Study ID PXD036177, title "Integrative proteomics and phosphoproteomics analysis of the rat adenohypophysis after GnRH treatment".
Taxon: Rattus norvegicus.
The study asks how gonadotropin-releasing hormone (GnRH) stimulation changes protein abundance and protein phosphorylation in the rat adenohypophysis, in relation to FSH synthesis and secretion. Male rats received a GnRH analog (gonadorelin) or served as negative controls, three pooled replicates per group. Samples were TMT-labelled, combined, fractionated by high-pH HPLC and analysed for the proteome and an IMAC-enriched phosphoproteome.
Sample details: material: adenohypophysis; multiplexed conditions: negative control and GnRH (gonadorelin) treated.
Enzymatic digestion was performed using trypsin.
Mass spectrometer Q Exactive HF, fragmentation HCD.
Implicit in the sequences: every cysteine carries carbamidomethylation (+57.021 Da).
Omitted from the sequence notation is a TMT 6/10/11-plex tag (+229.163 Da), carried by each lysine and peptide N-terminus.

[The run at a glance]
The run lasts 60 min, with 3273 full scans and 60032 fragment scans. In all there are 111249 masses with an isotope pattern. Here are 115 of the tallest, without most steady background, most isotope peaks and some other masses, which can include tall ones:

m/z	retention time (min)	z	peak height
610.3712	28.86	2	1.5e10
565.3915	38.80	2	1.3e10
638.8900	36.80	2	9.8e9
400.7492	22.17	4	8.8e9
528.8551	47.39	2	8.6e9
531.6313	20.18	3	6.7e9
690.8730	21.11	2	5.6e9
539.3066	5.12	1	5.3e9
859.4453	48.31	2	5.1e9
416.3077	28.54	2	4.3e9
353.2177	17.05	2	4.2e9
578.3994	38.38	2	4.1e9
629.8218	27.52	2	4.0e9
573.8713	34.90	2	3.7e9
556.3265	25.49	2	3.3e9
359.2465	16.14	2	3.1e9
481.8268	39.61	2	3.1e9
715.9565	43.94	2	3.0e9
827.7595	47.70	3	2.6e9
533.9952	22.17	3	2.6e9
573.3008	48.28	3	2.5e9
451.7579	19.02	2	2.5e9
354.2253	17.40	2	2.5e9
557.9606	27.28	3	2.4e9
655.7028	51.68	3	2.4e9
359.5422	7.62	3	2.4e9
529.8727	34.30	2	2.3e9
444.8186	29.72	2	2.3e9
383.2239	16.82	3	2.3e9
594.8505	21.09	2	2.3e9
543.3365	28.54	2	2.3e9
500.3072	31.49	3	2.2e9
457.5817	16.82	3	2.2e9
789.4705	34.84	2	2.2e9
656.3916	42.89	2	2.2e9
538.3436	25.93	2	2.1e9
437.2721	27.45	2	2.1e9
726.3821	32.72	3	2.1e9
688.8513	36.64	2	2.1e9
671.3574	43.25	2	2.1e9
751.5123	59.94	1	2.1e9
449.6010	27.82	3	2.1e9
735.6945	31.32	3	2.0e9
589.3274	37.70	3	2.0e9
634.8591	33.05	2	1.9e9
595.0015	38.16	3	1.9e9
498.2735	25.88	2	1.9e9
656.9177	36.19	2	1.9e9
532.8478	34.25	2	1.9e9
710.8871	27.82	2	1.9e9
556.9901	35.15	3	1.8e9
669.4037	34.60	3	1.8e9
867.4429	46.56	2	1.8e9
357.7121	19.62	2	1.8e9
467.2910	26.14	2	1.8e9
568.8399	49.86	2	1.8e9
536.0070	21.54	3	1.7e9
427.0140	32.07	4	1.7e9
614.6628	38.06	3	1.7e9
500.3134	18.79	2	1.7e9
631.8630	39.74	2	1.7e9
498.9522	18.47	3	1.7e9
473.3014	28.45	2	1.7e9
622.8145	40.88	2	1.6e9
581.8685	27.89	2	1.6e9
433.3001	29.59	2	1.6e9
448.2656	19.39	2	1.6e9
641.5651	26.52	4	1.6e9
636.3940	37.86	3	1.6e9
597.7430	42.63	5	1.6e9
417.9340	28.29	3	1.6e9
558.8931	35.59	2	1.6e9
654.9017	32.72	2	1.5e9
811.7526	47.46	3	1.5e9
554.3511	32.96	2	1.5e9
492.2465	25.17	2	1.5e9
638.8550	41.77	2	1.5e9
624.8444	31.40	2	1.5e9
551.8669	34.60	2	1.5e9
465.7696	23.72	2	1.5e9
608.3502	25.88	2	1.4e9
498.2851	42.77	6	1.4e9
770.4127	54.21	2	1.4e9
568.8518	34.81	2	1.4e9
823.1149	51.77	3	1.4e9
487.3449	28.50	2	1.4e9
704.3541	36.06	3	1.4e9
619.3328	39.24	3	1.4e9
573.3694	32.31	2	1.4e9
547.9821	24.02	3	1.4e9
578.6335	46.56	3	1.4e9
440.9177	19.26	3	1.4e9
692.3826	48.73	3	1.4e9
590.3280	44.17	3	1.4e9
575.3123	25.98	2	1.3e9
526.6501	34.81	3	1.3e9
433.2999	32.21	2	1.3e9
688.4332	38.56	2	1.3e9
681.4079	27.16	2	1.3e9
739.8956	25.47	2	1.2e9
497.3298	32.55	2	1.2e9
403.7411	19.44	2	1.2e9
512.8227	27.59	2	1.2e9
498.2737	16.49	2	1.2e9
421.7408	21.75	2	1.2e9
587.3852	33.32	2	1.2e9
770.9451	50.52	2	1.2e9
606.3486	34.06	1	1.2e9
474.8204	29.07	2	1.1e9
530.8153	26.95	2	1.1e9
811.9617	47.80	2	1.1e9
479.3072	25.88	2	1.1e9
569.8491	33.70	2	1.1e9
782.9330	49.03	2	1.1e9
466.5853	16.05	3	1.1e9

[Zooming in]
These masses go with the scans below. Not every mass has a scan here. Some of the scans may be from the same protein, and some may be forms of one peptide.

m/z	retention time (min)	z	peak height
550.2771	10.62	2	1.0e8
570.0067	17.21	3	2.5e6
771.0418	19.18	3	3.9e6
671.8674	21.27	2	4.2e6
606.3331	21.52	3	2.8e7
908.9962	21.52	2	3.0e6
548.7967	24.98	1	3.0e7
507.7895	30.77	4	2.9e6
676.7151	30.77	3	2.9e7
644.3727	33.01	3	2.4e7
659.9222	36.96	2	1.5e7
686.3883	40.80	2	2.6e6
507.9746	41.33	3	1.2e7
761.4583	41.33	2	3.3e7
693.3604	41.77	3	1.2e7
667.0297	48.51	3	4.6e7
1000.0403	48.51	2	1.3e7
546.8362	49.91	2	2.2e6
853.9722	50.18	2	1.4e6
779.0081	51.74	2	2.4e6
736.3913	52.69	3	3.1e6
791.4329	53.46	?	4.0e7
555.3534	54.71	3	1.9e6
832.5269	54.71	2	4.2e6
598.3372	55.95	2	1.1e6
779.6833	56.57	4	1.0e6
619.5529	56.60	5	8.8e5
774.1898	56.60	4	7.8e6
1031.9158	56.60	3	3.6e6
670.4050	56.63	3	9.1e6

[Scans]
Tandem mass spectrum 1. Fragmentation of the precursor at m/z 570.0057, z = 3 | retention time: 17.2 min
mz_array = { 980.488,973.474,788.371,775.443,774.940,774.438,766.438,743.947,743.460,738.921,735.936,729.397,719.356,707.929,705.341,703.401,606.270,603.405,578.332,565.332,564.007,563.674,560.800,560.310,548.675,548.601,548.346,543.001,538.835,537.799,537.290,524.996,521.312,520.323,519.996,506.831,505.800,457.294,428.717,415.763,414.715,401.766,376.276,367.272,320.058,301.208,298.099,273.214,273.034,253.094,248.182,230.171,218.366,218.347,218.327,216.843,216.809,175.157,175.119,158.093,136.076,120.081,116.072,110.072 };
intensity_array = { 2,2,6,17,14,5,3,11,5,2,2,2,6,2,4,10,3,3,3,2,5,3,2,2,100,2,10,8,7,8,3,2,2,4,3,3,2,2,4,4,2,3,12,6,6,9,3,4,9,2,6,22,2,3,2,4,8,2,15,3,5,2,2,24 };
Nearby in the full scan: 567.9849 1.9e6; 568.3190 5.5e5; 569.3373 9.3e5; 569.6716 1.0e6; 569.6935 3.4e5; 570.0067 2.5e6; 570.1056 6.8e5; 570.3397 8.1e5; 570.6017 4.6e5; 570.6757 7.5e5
Call: KNEM[Oxidation]QNLK (0.85)
Source protein: E3 ubiquitin/ISG15 ligase TRIM25 (Trim25, Q6P7B3)
Peak annotations: 376.28 = y1 | 603.41 = y3 | 415.76 = b3(2+) | 548.68 = parent-CH4SO(3+) | 564.01 = parent-H2O(3+) | 230.17 = tag ion

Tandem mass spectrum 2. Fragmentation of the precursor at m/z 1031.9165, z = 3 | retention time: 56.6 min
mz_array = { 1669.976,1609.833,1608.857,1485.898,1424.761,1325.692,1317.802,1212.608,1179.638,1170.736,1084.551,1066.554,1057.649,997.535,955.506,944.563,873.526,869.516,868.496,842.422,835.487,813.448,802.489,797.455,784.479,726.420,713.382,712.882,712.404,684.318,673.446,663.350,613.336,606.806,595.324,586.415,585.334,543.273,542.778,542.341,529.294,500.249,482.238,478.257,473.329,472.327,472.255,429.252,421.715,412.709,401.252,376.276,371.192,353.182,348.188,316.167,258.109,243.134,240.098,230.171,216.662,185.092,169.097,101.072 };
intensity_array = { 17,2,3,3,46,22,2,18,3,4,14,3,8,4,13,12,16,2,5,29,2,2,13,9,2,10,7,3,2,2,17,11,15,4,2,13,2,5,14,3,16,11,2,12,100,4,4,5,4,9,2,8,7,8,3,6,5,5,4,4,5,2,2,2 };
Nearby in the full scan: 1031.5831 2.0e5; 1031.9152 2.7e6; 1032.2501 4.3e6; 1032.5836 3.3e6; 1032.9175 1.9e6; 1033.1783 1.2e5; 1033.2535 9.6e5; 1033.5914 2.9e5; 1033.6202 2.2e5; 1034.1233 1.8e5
Call: NANPSELEQIVPSPAFILAAESLPK (0.99)
Source protein: Collagen alpha-3(VI) chain (Col6a3, A0A8I6AHL9)
Peak annotations: 376.28 = y1 | 473.33 = y2 | 586.42 = y3 | 673.45 = y4 | 802.49 = y5 | 873.53 = y6 | 944.56 = y7 | 1057.65 = y8 | 1170.74 = y9 | 1317.80 = y10 | 1485.90 = y12 | 1669.98 = y14 | 835.49 = y14(2+) | 529.29 = b3 | 713.38 = b5 | 842.42 = b6 | 955.51 = b7 | 1084.55 = b8 | 1212.61 = b9 | 1325.69 = b10 | 1424.76 = b11 | 1608.86 = b13 | 784.48 = y5-H2O | 169.10 = internal-PA | 185.09 = internal-PS | 240.10 = internal-EQ-H2O | 243.13 = internal-EL | 258.11 = internal-EQ | 316.17 = internal-PAF | 353.18 = internal-PSPA | 371.19 = internal-LEQ | 429.25 = internal-PAFI | 500.25 = internal-PSPAF | 613.34 = internal-PSPAFI | 684.32 = internal-PSELEQ | 101.07 = immonium Q | 230.17 = tag ion

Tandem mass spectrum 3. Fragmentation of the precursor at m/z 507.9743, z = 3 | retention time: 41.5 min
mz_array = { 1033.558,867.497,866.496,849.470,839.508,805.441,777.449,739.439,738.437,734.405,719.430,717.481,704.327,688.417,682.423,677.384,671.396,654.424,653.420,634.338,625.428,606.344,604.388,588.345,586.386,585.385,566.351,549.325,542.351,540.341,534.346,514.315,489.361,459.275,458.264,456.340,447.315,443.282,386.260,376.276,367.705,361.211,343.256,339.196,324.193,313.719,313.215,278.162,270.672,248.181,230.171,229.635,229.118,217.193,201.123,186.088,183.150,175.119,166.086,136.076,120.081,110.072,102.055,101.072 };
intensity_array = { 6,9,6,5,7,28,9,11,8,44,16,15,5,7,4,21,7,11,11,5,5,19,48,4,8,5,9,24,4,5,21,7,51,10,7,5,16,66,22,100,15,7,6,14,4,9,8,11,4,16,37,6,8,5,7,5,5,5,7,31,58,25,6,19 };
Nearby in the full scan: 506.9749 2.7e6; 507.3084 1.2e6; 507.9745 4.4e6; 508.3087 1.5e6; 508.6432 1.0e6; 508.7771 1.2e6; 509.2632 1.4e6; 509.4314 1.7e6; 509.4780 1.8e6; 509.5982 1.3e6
Call: GVYQGALDLK (0.99)
Source protein: E3 ubiquitin/ISG15 ligase TRIM25 (Trim25, Q6P7B3)
Peak annotations: 376.28 = y1 | 489.36 = y2 | 604.39 = y3 | 386.26 = b2 | 549.33 = b3 | 677.38 = b4 | 734.41 = b5 | 805.44 = b6 | 1033.56 = b8 | 777.45 = a6 | 186.09 = internal-QG | 201.12 = internal-LD-CO | 229.12 = internal-LD | 101.07 = immonium Q | 136.08 = immonium Y | 230.17 = tag ion
Likely interfering peptide: VNPIQGFSAK, charge 3, m/z 506.98; its peaks: 443.28 = b2 | 447.32 = y2 | 534.35 = y3 | 653.42 = b4 | 738.44 = y5 | 866.50 = y6

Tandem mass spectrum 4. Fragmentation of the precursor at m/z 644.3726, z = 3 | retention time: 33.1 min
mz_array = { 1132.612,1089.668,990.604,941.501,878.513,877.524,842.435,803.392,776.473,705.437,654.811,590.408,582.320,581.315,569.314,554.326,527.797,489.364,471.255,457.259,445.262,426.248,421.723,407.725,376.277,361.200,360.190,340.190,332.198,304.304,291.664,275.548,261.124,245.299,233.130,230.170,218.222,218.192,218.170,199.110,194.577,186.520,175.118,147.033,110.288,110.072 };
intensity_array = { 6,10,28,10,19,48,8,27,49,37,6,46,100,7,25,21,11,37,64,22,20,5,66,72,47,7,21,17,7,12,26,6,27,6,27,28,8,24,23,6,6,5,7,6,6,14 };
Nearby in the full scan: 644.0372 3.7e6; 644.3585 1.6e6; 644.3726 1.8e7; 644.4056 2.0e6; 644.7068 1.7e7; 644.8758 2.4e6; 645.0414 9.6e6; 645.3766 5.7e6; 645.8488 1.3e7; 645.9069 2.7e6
Call: SQHPYVLTADTLK (0.99)
Source protein: Collagen alpha-3(VI) chain (Col6a3, A0A8I6AHL9)
Peak annotations: 376.28 = y1 | 489.36 = y2 | 590.41 = y3 | 705.44 = y4 | 776.47 = y5 | 877.52 = y6 | 990.60 = y7 | 1089.67 = y8 | 445.26 = b2 | 582.32 = b3 | 291.66 = b3(2+) | 340.19 = b4(2+) | 842.44 = b5 | 421.72 = b5(2+) | 941.50 = b6 | 471.26 = b6(2+) | 527.80 = b7(2+) | 569.31 = b8-H2O(2+) | 554.33 = a3 | 233.13 = internal-PY-CO | 261.12 = internal-PY | 360.19 = internal-PYV | 110.07 = immonium H | 230.17 = tag ion

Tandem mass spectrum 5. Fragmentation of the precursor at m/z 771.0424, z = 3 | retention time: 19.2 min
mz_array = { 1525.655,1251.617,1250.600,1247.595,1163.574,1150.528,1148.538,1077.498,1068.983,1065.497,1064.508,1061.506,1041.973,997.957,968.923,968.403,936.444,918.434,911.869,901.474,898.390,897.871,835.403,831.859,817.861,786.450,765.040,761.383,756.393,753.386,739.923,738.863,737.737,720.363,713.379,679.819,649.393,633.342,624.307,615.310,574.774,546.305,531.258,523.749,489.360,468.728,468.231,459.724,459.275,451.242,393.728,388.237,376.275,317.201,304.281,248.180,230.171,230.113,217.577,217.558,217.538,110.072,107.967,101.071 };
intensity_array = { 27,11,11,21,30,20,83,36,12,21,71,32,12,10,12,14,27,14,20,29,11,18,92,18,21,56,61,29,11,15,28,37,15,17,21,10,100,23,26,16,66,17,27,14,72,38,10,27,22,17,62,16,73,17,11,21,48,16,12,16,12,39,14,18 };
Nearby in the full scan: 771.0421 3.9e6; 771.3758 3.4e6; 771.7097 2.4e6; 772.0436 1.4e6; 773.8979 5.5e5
Call: SAASSSDTQVSCDHCLK (0.99)
Source protein: E3 ubiquitin/ISG15 ligase TRIM25 (Trim25, Q6P7B3)
Peak annotations: 376.28 = y1 | 489.36 = y2 | 649.39 = y3 | 786.45 = y4 | 393.73 = y4(2+) | 901.47 = y5 | 451.24 = y5(2+) | 1061.51 = y6 | 531.26 = y6(2+) | 1148.54 = y7 | 574.77 = y7(2+) | 1247.60 = y8 | 624.31 = y8(2+) | 738.86 = y10(2+) | 997.96 = y16(2+) | 317.20 = b1 | 388.24 = b2 | 459.28 = b3 | 546.31 = b4 | 633.34 = b5 | 720.36 = b6 | 835.40 = b7 | 936.44 = b8 | 1064.51 = b9 | 1163.57 = b10 | 1250.60 = b11 | 1525.66 = b13 | 831.86 = b14(2+) | 911.87 = b15(2+) | 615.31 = y8-H2O(2+) | 679.82 = y9-NH3(2+) | 918.43 = b8-H2O | 765.04 = parent-H2O(3+) | 230.11 = internal-TQ | 101.07 = immonium Q | 110.07 = immonium H | 230.17 = tag ion

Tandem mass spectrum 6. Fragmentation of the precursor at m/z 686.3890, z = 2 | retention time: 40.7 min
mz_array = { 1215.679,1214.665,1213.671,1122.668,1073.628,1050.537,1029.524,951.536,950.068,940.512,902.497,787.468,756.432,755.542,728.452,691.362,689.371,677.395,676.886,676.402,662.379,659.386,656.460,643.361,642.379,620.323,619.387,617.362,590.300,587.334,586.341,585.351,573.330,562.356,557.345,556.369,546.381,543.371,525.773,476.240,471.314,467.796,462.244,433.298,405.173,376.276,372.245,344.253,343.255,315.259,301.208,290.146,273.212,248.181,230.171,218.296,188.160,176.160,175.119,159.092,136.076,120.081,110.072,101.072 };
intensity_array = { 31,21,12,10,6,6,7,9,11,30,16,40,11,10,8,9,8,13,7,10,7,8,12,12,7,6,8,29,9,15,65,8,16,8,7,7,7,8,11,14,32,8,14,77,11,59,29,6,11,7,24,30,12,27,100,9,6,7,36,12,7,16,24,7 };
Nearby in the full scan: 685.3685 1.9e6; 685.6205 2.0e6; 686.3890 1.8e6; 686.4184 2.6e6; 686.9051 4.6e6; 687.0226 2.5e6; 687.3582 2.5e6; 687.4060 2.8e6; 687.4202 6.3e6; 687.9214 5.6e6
Call: LTVIVPDDDR (0.90)
Source protein: Transmembrane protein 248 (Tmem248, Q6AY76)
Peak annotations: 175.12 = y1 | 290.15 = y2 | 405.17 = y3 | 1029.52 = y9 | 343.26 = b1 | 543.37 = b3 | 656.46 = b4 | 315.26 = a1 | 230.17 = tag ion

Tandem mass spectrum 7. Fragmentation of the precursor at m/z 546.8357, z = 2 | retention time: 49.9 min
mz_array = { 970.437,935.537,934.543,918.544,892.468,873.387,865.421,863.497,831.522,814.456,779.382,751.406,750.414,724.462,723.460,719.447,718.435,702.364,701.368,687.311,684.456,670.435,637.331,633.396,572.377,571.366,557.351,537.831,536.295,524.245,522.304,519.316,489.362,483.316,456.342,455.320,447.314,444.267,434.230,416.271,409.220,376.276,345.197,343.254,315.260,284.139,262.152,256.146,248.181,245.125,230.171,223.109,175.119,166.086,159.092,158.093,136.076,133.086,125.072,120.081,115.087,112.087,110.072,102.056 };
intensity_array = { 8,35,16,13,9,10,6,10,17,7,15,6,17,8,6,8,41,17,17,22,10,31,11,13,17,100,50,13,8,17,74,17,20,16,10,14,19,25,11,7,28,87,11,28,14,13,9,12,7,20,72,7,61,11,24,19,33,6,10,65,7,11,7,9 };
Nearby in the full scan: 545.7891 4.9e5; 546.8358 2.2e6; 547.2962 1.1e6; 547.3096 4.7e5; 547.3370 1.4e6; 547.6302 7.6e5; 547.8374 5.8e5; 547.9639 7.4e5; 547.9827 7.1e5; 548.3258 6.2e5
Call: LLDFLSR (0.99)
Source protein: Collagen alpha-3(VI) chain (Col6a3, A0A8I6AHL9)
Peak annotations: 175.12 = y1 | 262.15 = y2 | 522.30 = y4 | 637.33 = y5 | 750.41 = y6 | 343.25 = b1 | 456.34 = b2 | 571.37 = b3 | 718.44 = b4 | 831.52 = b5 | 918.54 = b6 | 158.09 = y1-NH3 | 245.13 = y2-NH3 | 315.26 = a1 | 537.83 = parent-H2O(2+) | 112.09 = immonium R-NH3 | 120.08 = immonium F | 230.17 = tag ion

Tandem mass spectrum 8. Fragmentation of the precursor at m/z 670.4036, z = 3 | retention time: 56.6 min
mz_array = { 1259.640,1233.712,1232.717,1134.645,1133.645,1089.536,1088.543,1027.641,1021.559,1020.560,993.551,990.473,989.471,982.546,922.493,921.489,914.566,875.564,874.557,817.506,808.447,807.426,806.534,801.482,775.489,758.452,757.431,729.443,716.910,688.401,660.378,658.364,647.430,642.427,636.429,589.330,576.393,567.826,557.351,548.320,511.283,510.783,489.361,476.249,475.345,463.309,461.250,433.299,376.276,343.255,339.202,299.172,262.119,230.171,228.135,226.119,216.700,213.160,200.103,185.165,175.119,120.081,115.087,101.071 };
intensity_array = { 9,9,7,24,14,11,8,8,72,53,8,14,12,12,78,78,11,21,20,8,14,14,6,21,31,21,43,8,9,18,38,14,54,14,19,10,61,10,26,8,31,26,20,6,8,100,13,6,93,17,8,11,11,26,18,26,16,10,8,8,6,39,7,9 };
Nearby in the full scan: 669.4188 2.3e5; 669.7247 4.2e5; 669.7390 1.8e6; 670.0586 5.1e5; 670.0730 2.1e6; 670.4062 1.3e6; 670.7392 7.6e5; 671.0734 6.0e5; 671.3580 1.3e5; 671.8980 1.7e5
Call: IEEGVPQLLIVLTAER (0.90)
Source protein: Collagen alpha-3(VI) chain (Col6a3, A0A8I6AHL9)
Peak annotations: 175.12 = y1 | 476.25 = y4 | 589.33 = y5 | 688.40 = y6 | 801.48 = y7 | 914.57 = y8 | 1027.64 = y9 | 343.26 = b1 | 658.36 = b4 | 757.43 = b5 | 982.55 = b7 | 101.07 = immonium Q | 230.17 = tag ion
Likely interfering peptide: LTTDFNVIVQALSK, charge 3, m/z 669.74; its peaks: 376.28 = y1 | 463.31 = y2 | 576.39 = y3 | 647.43 = y4 | 660.38 = b4 | 775.49 = y5 | 874.56 = y6 | 921.49 = b6 | 1020.56 = b7 | 1133.65 = b8 | 1232.72 = b9

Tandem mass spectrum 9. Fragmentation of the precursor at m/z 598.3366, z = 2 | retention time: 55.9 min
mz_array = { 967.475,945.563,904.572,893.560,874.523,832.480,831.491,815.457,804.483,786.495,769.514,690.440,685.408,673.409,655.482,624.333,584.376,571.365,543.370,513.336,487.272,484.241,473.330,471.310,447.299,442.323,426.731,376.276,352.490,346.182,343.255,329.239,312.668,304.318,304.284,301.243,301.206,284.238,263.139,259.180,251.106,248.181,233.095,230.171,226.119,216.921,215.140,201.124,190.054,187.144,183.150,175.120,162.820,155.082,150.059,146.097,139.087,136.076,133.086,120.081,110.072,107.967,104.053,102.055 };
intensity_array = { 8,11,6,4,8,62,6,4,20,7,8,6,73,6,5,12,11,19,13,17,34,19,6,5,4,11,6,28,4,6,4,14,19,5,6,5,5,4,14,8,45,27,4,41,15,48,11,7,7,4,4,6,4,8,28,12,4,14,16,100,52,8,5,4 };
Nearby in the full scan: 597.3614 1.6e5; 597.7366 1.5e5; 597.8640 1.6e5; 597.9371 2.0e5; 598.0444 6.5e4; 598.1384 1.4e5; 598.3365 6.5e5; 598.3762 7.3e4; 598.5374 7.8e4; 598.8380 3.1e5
Call: VLENFLTM (0.99)
Source protein: E3 ubiquitin/ISG15 ligase TRIM25 (Trim25, Q6P7B3)
Peak annotations: 150.06 = y1 | 251.11 = y2 | 329.24 = b1 | 442.32 = b2 | 571.37 = b3 | 685.41 = b4 | 832.48 = b5 | 945.56 = b6 | 233.10 = y2-H2O | 346.18 = y3-H2O | 815.46 = b5-NH3 | 301.24 = a1 | 543.37 = a3 | 804.48 = a5 | 187.14 = internal-LT-CO | 215.14 = internal-LT | 102.06 = immonium E | 104.05 = immonium M | 120.08 = immonium F | 230.17 = tag ion

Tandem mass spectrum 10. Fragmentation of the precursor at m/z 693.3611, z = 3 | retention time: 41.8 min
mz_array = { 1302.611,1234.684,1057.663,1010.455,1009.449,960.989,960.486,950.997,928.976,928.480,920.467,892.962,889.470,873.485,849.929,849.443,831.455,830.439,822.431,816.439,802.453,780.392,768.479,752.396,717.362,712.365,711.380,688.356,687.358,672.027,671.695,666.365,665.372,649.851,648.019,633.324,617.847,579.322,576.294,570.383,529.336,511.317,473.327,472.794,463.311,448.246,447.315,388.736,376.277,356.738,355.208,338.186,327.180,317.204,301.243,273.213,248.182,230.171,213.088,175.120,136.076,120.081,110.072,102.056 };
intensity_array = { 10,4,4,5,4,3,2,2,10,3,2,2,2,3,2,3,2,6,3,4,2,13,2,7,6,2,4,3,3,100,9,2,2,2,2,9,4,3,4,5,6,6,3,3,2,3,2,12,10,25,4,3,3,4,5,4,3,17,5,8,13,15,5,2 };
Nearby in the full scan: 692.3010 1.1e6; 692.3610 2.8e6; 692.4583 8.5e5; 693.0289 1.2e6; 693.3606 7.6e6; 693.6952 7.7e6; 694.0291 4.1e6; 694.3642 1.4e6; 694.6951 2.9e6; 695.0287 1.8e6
Call: SMQGFPFYDKPM[Oxidation]R (0.99)
Source protein: U1 small nuclear ribonucleoprotein A (Snrpa, A0A9K3Y6T2)
Peak annotations: 175.12 = y1 | 388.74 = y4(2+) | 649.85 = y8(2+) | 317.20 = b1 | 448.25 = b2 | 576.29 = b3 | 633.32 = b4 | 780.39 = b5 | 1302.61 = b9 | 830.44 = b10(2+) | 355.21 = y3-CH4SO | 356.74 = y4-CH4SO(2+) | 873.49 = y5-H2O | 1234.68 = y8-CH4SO | 617.85 = y8-CH4SO(2+) | 752.40 = a5 | 672.03 = parent-CH4SO(3+) | 687.36 = parent-H2O(3+) | 120.08 = immonium F | 136.08 = immonium Y | 230.17 = tag ion

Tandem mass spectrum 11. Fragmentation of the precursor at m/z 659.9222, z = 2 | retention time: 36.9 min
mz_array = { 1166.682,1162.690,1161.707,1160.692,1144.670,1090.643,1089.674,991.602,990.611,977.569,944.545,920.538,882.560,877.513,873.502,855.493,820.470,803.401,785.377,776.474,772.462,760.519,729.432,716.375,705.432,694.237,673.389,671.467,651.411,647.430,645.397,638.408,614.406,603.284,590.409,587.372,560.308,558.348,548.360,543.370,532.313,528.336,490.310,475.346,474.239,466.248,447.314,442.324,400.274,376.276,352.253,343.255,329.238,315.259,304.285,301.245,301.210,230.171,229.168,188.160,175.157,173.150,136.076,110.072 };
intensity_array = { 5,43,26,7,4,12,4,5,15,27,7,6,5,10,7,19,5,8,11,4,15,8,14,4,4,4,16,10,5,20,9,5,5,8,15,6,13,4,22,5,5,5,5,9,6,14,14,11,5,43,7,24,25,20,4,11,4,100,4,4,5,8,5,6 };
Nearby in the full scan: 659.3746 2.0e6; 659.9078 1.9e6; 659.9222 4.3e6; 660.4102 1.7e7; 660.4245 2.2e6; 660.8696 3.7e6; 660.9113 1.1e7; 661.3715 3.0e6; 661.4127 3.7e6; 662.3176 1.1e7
Against scan 4, the neutral mass is about 612.27 Da lighter. Shared peaks include scan 4's y1, y3, y4, y5, y6 and y7. Moved by the same mass: that scan's b6 to 329.24 (b1 here).
Call: VLTADTLK (0.99)
Source protein: Collagen alpha-3(VI) chain (Col6a3, A0A8I6AHL9)
Peak annotations: 376.28 = y1 | 590.41 = y3 | 705.43 = y4 | 776.47 = y5 | 877.51 = y6 | 990.61 = y7 | 329.24 = b1 | 442.32 = b2 | 543.37 = b3 | 614.41 = b4 | 729.43 = b5 | 301.25 = a1 | 651.41 = parent-NH3(2+) | 230.17 = tag ion

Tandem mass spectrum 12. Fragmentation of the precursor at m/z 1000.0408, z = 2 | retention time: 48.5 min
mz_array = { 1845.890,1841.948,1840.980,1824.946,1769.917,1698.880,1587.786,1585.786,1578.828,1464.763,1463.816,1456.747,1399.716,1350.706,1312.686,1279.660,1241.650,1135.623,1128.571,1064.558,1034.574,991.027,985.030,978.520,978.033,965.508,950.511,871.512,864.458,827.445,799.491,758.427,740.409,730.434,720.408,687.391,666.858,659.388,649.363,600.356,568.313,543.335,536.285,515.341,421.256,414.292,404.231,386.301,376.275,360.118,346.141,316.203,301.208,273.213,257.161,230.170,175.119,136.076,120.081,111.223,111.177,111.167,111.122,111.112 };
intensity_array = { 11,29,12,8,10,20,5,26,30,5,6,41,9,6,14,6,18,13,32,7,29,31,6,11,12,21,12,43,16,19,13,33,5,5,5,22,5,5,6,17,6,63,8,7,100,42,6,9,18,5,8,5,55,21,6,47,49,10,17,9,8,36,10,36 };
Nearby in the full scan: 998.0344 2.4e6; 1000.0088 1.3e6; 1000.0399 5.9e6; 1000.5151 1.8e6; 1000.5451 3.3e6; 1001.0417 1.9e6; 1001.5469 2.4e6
Call: ALEGSALYTGSALDFVR (0.99)
Source protein: Collagen alpha-3(VI) chain (Col6a3, A0A8I6AHL9)
Peak annotations: 175.12 = y1 | 421.26 = y3 | 536.29 = y4 | 649.36 = y5 | 720.41 = y6 | 864.46 = y8 | 965.51 = y9 | 1128.57 = y10 | 1241.65 = y11 | 1312.69 = y12 | 1399.72 = y13 | 1456.75 = y14 | 1585.79 = y15 | 1698.88 = y16 | 301.21 = b1 | 414.29 = b2 | 543.34 = b3 | 600.36 = b4 | 687.39 = b5 | 758.43 = b6 | 871.51 = b7 | 1034.57 = b8 | 1135.62 = b9 | 1350.71 = b12 | 1578.83 = b14 | 1824.95 = b16 | 257.16 = y2-NH3 | 404.23 = y3-NH3 | 740.41 = b6-H2O | 273.21 = a1 | 386.30 = a2 | 515.34 = a3 | 730.43 = a6 | 991.03 = parent-H2O(2+) | 120.08 = immonium F | 136.08 = immonium Y | 230.17 = tag ion

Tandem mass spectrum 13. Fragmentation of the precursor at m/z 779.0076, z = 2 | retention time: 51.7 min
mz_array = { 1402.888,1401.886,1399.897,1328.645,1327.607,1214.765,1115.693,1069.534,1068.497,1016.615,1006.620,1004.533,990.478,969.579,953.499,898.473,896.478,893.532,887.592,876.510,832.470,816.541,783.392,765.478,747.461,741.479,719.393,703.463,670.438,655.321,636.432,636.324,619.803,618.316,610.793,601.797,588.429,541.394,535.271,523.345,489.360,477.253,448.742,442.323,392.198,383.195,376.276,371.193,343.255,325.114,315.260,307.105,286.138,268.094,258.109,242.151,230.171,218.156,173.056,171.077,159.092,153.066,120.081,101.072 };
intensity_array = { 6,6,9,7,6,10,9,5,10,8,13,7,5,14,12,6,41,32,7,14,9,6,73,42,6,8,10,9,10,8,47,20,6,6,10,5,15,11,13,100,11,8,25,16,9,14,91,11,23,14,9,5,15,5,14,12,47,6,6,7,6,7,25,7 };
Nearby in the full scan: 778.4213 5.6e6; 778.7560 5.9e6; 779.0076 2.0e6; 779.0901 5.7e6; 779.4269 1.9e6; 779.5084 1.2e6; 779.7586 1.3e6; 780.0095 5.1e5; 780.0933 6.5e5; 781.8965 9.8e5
Call: IVVEAIDVLK (0.99)
Source protein: DNA-dependent protein kinase catalytic subunit (Prkdc, D3ZTN0)
Peak annotations: 376.28 = y1 | 489.36 = y2 | 588.43 = y3 | 703.46 = y4 | 816.54 = y5 | 887.59 = y6 | 1016.62 = y7 | 1115.69 = y8 | 1214.77 = y9 | 343.26 = b1 | 442.32 = b2 | 541.39 = b3 | 670.44 = b4 | 741.48 = b5 | 969.58 = b7 | 315.26 = a1 | 230.17 = tag ion

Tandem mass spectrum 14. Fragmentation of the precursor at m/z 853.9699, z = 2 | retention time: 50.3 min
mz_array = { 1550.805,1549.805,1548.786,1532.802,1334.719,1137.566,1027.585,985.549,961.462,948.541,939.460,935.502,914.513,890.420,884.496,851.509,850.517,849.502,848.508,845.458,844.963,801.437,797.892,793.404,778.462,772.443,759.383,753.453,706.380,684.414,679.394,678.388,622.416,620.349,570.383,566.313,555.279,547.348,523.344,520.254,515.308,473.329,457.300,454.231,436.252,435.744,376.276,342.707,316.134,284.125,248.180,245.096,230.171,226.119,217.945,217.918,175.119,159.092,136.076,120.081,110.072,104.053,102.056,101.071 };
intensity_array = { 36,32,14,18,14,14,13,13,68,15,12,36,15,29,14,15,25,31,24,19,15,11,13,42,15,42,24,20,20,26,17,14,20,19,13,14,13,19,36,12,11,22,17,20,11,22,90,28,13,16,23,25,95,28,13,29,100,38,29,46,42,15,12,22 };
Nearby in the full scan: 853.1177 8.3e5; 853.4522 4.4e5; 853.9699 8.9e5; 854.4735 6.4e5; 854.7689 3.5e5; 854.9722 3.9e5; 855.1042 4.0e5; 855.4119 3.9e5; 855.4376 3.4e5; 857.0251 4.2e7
Call: GGLLSDVTQAFVDR (0.55)
Source protein: DNA-dependent protein kinase catalytic subunit (Prkdc, D3ZTN0), if the peptide is right
Peak annotations: 175.12 = y1 | 935.50 = y8 | 1137.57 = y10 | 457.30 = b3 | 570.38 = b4 | 772.44 = b6 | 844.96 = parent-H2O(2+) | 845.46 = parent-NH3(2+) | 101.07 = immonium Q | 120.08 = immonium F | 230.17 = tag ion

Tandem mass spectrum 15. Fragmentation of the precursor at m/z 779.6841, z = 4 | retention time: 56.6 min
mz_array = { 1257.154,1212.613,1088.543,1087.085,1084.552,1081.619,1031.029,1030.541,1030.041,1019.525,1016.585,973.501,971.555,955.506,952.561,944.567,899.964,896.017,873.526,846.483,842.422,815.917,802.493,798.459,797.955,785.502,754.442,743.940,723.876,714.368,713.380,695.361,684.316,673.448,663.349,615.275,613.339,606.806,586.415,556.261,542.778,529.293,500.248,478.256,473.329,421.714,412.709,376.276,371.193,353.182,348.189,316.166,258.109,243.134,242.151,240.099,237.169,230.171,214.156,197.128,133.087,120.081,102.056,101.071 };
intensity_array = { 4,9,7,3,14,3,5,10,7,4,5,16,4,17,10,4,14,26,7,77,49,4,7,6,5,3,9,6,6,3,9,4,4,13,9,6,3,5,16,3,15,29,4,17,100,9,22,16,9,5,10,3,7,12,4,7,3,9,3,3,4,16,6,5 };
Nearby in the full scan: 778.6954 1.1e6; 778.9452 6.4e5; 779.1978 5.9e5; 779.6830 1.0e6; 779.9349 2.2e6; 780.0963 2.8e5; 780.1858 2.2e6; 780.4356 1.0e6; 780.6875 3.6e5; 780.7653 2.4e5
Call: no confident match

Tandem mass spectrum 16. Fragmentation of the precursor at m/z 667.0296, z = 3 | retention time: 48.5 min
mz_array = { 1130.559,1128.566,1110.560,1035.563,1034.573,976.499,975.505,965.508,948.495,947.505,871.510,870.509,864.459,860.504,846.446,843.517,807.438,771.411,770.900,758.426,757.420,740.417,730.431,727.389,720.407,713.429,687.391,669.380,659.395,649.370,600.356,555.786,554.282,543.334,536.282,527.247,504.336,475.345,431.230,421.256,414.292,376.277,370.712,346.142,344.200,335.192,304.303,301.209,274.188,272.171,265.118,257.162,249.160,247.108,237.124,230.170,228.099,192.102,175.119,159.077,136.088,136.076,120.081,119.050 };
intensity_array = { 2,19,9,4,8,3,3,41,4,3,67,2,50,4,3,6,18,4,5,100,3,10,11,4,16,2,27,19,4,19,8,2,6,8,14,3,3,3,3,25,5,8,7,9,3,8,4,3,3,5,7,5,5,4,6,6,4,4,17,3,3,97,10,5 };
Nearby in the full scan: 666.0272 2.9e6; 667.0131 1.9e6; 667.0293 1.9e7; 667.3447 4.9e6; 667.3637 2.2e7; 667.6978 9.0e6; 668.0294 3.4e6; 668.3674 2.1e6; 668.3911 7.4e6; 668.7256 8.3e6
Same neutral mass as scan 12, at another charge and at about the same time. The peaks in common include scan 12's y1, y3, y4, y5, y6, y8, y9 and y10.
Call: ALEGSALYTGSALDFVR (0.99)
Source protein: Collagen alpha-3(VI) chain (Col6a3, A0A8I6AHL9)
Peak annotations: 175.12 = y1 | 274.19 = y2 | 421.26 = y3 | 536.28 = y4 | 649.37 = y5 | 720.41 = y6 | 807.44 = y7 | 864.46 = y8 | 965.51 = y9 | 1128.57 = y10 | 301.21 = b1 | 414.29 = b2 | 543.33 = b3 | 600.36 = b4 | 687.39 = b5 | 758.43 = b6 | 871.51 = b7 | 1034.57 = b8 | 257.16 = y2-NH3 | 846.45 = y8-H2O | 947.51 = y9-H2O | 1110.56 = y10-H2O | 555.79 = y10-H2O(2+) | 669.38 = b5-H2O | 740.42 = b6-H2O | 659.40 = a5 | 730.43 = a6 | 843.52 = a7 | 159.08 = internal-SA | 237.12 = internal-YT-CO | 247.11 = internal-YT-H2O | 265.12 = internal-YT | 120.08 = immonium F | 136.08 = immonium Y | 230.17 = tag ion

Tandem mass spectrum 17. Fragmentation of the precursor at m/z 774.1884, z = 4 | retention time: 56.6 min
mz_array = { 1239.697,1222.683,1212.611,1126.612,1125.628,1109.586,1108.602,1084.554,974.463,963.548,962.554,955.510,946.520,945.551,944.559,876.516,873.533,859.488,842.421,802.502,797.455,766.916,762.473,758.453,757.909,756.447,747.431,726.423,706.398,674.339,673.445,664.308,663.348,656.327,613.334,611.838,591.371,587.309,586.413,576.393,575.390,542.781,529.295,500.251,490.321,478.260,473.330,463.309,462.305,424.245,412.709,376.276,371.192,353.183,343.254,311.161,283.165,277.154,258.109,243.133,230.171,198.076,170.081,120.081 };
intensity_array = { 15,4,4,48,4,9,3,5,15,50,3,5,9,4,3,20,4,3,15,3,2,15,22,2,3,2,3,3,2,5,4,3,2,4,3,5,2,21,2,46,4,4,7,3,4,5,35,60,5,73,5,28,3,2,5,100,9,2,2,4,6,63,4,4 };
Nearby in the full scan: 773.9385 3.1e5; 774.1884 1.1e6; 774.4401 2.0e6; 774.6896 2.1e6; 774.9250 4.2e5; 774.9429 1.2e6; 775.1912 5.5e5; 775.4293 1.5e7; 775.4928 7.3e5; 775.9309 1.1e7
Same neutral mass as scan 2, in a different charge state and at about the same time. The peaks in common include that scan's b9, y1, y2, y3, y4, y5, y6 and y7.
Call: NANPSELEQIVPSPAFILAAESLPK (0.99)
Source protein: Collagen alpha-3(VI) chain (Col6a3, A0A8I6AHL9)
Peak annotations: 376.28 = y1 | 473.33 = y2 | 586.41 = y3 | 673.45 = y4 | 802.50 = y5 | 873.53 = y6 | 944.56 = y7 | 529.30 = b3 | 842.42 = b6 | 955.51 = b7 | 1084.55 = b8 | 1212.61 = b9 | 876.52 = y15-NH3(2+) | 120.08 = immonium F | 230.17 = tag ion

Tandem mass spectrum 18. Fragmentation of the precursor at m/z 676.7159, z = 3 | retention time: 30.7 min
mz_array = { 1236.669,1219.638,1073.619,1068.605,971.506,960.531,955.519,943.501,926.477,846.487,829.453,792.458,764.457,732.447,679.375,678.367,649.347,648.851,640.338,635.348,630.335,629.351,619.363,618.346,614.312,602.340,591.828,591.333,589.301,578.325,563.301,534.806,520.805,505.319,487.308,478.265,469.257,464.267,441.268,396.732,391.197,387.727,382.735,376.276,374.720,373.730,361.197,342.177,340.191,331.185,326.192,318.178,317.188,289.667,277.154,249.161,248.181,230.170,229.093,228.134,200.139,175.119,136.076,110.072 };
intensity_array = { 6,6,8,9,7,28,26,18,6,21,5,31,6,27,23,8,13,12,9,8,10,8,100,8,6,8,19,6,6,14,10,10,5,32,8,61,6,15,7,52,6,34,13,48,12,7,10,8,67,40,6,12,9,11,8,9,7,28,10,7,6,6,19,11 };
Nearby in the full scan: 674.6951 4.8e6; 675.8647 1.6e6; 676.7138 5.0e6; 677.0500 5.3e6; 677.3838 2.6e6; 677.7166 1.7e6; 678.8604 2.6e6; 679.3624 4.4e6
Call: PNHTIYINNLNEK (0.99)
Source protein: U1 small nuclear ribonucleoprotein A (Snrpa, A0A9K3Y6T2)
Peak annotations: 376.28 = y1 | 505.32 = y2 | 619.36 = y3 | 732.45 = y4 | 846.49 = y5 | 960.53 = y6 | 1073.62 = y7 | 441.27 = b2 | 578.33 = b3 | 289.67 = b3(2+) | 679.38 = b4 | 340.19 = b4(2+) | 792.46 = b5 | 396.73 = b5(2+) | 955.52 = b6 | 478.27 = b6(2+) | 1068.61 = b7 | 534.81 = b7(2+) | 591.83 = b8(2+) | 648.85 = b9(2+) | 487.31 = y2-H2O | 602.34 = y3-NH3 | 943.50 = y6-NH3 | 331.19 = b4-H2O(2+) | 387.73 = b5-H2O(2+) | 469.26 = b6-H2O(2+) | 640.34 = b9-NH3(2+) | 200.14 = internal-IN-CO | 228.13 = internal-IN | 229.09 = internal-NN | 249.16 = internal-IY-CO | 277.15 = internal-IY | 342.18 = internal-INN | 391.20 = internal-YIN | 110.07 = immonium H | 136.08 = immonium Y | 230.17 = tag ion | 649.35 = b9(2+) iso1

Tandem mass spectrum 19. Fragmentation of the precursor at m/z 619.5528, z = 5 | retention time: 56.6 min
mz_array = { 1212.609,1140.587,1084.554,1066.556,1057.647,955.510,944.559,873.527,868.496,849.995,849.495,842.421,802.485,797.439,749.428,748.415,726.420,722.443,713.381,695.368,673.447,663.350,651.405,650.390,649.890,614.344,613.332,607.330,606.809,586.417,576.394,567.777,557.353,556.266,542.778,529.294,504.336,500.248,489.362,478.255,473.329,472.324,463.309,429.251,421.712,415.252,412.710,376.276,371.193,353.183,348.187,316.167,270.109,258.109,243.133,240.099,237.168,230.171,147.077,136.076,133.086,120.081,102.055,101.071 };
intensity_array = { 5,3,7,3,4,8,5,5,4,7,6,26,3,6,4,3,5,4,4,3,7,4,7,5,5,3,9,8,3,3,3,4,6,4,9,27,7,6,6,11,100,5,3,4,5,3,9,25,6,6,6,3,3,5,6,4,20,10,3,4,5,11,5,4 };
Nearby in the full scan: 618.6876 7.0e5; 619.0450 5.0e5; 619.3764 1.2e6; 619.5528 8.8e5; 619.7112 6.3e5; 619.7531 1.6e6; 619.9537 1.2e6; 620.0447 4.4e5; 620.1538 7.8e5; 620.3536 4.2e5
The same neutral mass as scan 2, at another charge and at about the same time. Shared peaks include that scan's y1, y2, y3, y4, y5, y6, y7 and y8.
Call: NANPSELEQIVPSPAFILAAESLPK (0.99)
Source protein: Collagen alpha-3(VI) chain (Col6a3, A0A8I6AHL9)
Peak annotations: 376.28 = y1 | 473.33 = y2 | 237.17 = y2(2+) | 586.42 = y3 | 673.45 = y4 | 802.49 = y5 | 873.53 = y6 | 944.56 = y7 | 1057.65 = y8 | 415.25 = b2 | 529.29 = b3 | 713.38 = b5 | 842.42 = b6 | 955.51 = b7 | 1084.55 = b8 | 1212.61 = b9 | 695.37 = b5-H2O | 240.10 = internal-EQ-H2O | 243.13 = internal-EL | 258.11 = internal-EQ | 316.17 = internal-PAF | 353.18 = internal-PSPA | 371.19 = internal-LEQ | 429.25 = internal-PAFI | 500.25 = internal-PSPAF | 556.27 = internal-PSELE | 613.33 = internal-PSPAFI | 101.07 = immonium Q | 102.06 = immonium E | 120.08 = immonium F | 230.17 = tag ion

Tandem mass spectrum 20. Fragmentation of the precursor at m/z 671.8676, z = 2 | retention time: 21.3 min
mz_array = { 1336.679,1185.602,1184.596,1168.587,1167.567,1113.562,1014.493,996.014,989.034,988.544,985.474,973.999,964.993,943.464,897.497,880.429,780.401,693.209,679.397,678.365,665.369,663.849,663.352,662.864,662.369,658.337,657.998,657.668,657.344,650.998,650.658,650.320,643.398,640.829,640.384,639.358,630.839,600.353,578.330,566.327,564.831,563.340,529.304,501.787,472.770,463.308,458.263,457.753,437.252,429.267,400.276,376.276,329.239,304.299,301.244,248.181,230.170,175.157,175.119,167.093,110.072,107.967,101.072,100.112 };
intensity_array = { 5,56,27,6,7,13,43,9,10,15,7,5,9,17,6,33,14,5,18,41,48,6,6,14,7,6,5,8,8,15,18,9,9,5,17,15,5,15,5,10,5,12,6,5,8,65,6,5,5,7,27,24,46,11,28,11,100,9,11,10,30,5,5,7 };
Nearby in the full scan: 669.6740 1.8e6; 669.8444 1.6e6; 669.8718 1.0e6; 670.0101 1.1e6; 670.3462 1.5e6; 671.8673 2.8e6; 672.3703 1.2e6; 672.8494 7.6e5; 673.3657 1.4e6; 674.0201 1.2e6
Call: VAYDSDSK (0.99)
Source protein: DNA-dependent protein kinase catalytic subunit (Prkdc, D3ZTN0)
Peak annotations: 376.28 = y1 | 463.31 = y2 | 578.33 = y3 | 665.37 = y4 | 780.40 = y5 | 943.46 = y6 | 1014.49 = y7 | 329.24 = b1 | 400.28 = b2 | 563.34 = b3 | 678.37 = b4 | 880.43 = b6 | 301.24 = a1 | 662.86 = parent-H2O(2+) | 663.35 = parent-NH3(2+) | 230.17 = tag ion | 663.85 = parent-NH3(2+) iso1

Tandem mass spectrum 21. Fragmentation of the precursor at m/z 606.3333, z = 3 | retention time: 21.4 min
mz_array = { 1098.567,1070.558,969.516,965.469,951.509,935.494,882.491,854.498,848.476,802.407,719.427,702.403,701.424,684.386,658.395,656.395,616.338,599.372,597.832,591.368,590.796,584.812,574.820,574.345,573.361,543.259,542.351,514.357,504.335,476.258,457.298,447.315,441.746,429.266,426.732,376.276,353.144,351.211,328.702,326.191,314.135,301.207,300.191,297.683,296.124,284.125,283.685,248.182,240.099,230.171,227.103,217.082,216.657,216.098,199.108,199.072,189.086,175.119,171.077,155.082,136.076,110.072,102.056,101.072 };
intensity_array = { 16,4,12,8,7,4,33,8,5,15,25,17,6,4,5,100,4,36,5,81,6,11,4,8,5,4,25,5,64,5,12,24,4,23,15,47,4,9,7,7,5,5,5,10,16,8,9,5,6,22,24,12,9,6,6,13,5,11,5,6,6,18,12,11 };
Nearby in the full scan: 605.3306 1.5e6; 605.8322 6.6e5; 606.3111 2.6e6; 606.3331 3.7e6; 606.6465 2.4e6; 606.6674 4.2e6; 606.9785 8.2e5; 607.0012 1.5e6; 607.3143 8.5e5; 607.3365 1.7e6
Call: AQIGGPESEQSGAK (0.99)
Source protein: Heat shock protein beta-1 (Hspb1, P42930)
Peak annotations: 376.28 = y1 | 447.32 = y2 | 504.34 = y3 | 591.37 = y4 | 719.43 = y5 | 848.48 = y6 | 935.49 = y7 | 301.21 = b1 | 429.27 = b2 | 542.35 = b3 | 599.37 = b4 | 656.40 = b5 | 882.49 = b7 | 969.52 = b8 | 1098.57 = b9 | 573.36 = y4-H2O | 574.35 = y4-NH3 | 702.40 = y5-NH3 | 351.21 = y5-H2O(2+) | 951.51 = b8-H2O | 514.36 = a3 | 854.50 = a7 | 155.08 = internal-GP | 189.09 = internal-ES-CO | 199.07 = internal-ES-H2O | 199.11 = internal-PE-CO | 216.10 = internal-QS | 217.08 = internal-ES | 227.10 = internal-PE | 284.13 = internal-GPE | 296.12 = internal-PES-H2O | 314.14 = internal-PES | 101.07 = immonium Q | 102.06 = immonium E | 230.17 = tag ion

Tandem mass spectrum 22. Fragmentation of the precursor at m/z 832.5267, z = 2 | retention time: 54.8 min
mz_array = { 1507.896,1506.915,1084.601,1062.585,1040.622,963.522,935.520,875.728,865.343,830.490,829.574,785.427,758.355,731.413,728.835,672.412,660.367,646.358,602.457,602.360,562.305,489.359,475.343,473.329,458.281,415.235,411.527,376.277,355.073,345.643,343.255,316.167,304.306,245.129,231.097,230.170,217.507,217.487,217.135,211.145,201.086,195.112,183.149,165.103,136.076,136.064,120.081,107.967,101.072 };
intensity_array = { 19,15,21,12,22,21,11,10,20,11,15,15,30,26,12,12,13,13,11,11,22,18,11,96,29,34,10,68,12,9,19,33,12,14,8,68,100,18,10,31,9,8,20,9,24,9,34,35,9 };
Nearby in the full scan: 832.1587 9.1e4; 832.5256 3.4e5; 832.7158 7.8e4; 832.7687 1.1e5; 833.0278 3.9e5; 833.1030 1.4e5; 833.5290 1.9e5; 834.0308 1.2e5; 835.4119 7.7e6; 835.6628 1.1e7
Call: LDTIYQVLLK (0.99)
Source protein: E3 ubiquitin/ISG15 ligase TRIM25 (Trim25, Q6P7B3)
Peak annotations: 376.28 = y1 | 489.36 = y2 | 829.57 = y5 | 343.26 = b1 | 458.28 = b2 | 672.41 = b4 | 963.52 = b6 | 1062.59 = b7 | 101.07 = immonium Q | 136.08 = immonium Y | 230.17 = tag ion

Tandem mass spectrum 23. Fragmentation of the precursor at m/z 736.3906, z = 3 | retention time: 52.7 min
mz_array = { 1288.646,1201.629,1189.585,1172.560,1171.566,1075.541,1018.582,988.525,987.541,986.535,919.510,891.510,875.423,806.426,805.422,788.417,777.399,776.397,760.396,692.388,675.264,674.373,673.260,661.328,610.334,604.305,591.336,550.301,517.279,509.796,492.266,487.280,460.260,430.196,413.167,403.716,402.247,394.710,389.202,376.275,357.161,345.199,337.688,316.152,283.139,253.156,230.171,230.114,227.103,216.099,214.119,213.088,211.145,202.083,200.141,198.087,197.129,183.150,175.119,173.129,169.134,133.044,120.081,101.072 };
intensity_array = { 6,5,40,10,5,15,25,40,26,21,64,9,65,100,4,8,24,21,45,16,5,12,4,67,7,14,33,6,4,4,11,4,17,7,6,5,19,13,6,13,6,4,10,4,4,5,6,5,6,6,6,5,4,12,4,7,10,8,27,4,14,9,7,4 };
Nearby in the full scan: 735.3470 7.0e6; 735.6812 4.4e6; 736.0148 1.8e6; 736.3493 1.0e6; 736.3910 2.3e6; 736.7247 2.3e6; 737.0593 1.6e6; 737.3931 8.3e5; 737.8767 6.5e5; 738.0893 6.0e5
Call: DFVTNLVNSLDVGSDNIR (0.99)
Source protein: Collagen alpha-3(VI) chain (Col6a3, A0A8I6AHL9)
Peak annotations: 175.12 = y1 | 402.25 = y3 | 517.28 = y4 | 604.31 = y5 | 661.33 = y6 | 760.40 = y7 | 875.42 = y8 | 1075.54 = y10 | 1189.59 = y11 | 1288.65 = y12 | 345.20 = b1 | 492.27 = b2 | 591.34 = b3 | 692.39 = b4 | 806.43 = b5 | 919.51 = b6 | 1018.58 = b7 | 1171.57 = y11-H2O | 1172.56 = y11-NH3 | 674.37 = b4-H2O | 788.42 = b5-H2O | 891.51 = a6 | 198.09 = internal-TN-H2O | 202.08 = internal-NS | 214.12 = internal-VN | 216.10 = internal-TN | 316.15 = internal-SLD | 430.20 = internal-NSLD | 120.08 = immonium F | 230.17 = tag ion

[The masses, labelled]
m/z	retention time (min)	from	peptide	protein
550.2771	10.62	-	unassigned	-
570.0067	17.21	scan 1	KNEM[Oxidation]QNLK	Trim25
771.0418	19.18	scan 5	SAASSSDTQVSCDHCLK	Trim25
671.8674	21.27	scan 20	VAYDSDSK	Prkdc
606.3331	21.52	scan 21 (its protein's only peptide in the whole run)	AQIGGPESEQSGAK	Hspb1 (rests on one peptide)
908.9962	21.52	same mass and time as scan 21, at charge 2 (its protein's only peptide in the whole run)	AQIGGPESEQSGAK	Hspb1 (rests on one peptide)
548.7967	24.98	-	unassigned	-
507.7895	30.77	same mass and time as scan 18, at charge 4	PNHTIYINNLNEK	Snrpa
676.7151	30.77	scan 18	PNHTIYINNLNEK	Snrpa
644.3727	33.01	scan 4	SQHPYVLTADTLK	Col6a3
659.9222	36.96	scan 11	VLTADTLK	Col6a3
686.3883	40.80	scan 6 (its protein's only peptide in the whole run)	LTVIVPDDDR	Tmem248 (rests on one peptide)
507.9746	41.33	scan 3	GVYQGALDLK	Trim25
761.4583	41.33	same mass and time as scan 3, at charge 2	GVYQGALDLK	Trim25
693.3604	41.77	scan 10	SMQGFPFYDKPM[Oxidation]R	Snrpa
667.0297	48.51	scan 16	ALEGSALYTGSALDFVR	Col6a3
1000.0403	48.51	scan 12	ALEGSALYTGSALDFVR	Col6a3
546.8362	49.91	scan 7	LLDFLSR	Col6a3
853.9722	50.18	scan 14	GGLLSDVTQAFVDR (uncertain)	Prkdc, if the peptide is right
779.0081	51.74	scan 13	IVVEAIDVLK	Prkdc
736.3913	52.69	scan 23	DFVTNLVNSLDVGSDNIR	Col6a3
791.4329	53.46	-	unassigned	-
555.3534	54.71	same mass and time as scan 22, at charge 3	LDTIYQVLLK	Trim25
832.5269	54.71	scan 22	LDTIYQVLLK	Trim25
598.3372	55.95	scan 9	VLENFLTM	Trim25
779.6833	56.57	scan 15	unassigned	-
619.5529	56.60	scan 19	NANPSELEQIVPSPAFILAAESLPK	Col6a3
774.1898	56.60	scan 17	NANPSELEQIVPSPAFILAAESLPK	Col6a3
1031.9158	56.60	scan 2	NANPSELEQIVPSPAFILAAESLPK	Col6a3
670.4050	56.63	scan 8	IEEGVPQLLIVLTAER	Col6a3

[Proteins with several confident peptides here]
- Scans 1, 3, 5, 9 and 22: 5 peptides of E3 ubiquitin/ISG15 ligase TRIM25 (Trim25, Q6P7B3). These scans cover residues 95-111, 273-282, 284-291, 335-344 and 454-461 of its 643 residues.
- Scans 2, 4, 7, 8, 11, 12, 16, 17, 19 and 23: 7 peptides of Collagen alpha-3(VI) chain (Col6a3, A0A8I6AHL9). These scans cover residues 517-533, 660-677, 977-1001, 1126-1141, 1916-1928 and 2695-2701 of its 3316 residues.
- Scans 10 and 18: 2 peptides of U1 small nuclear ribonucleoprotein A (Snrpa, A0A9K3Y6T2). These scans cover residues 8-20 and 71-83 of its 281 residues.
- Scans 13 and 20: 2 peptides of DNA-dependent protein kinase catalytic subunit (Prkdc, D3ZTN0). These scans cover residues 1839-1848 and 3824-3831 of its 4126 residues. Scan 14 may belong here too.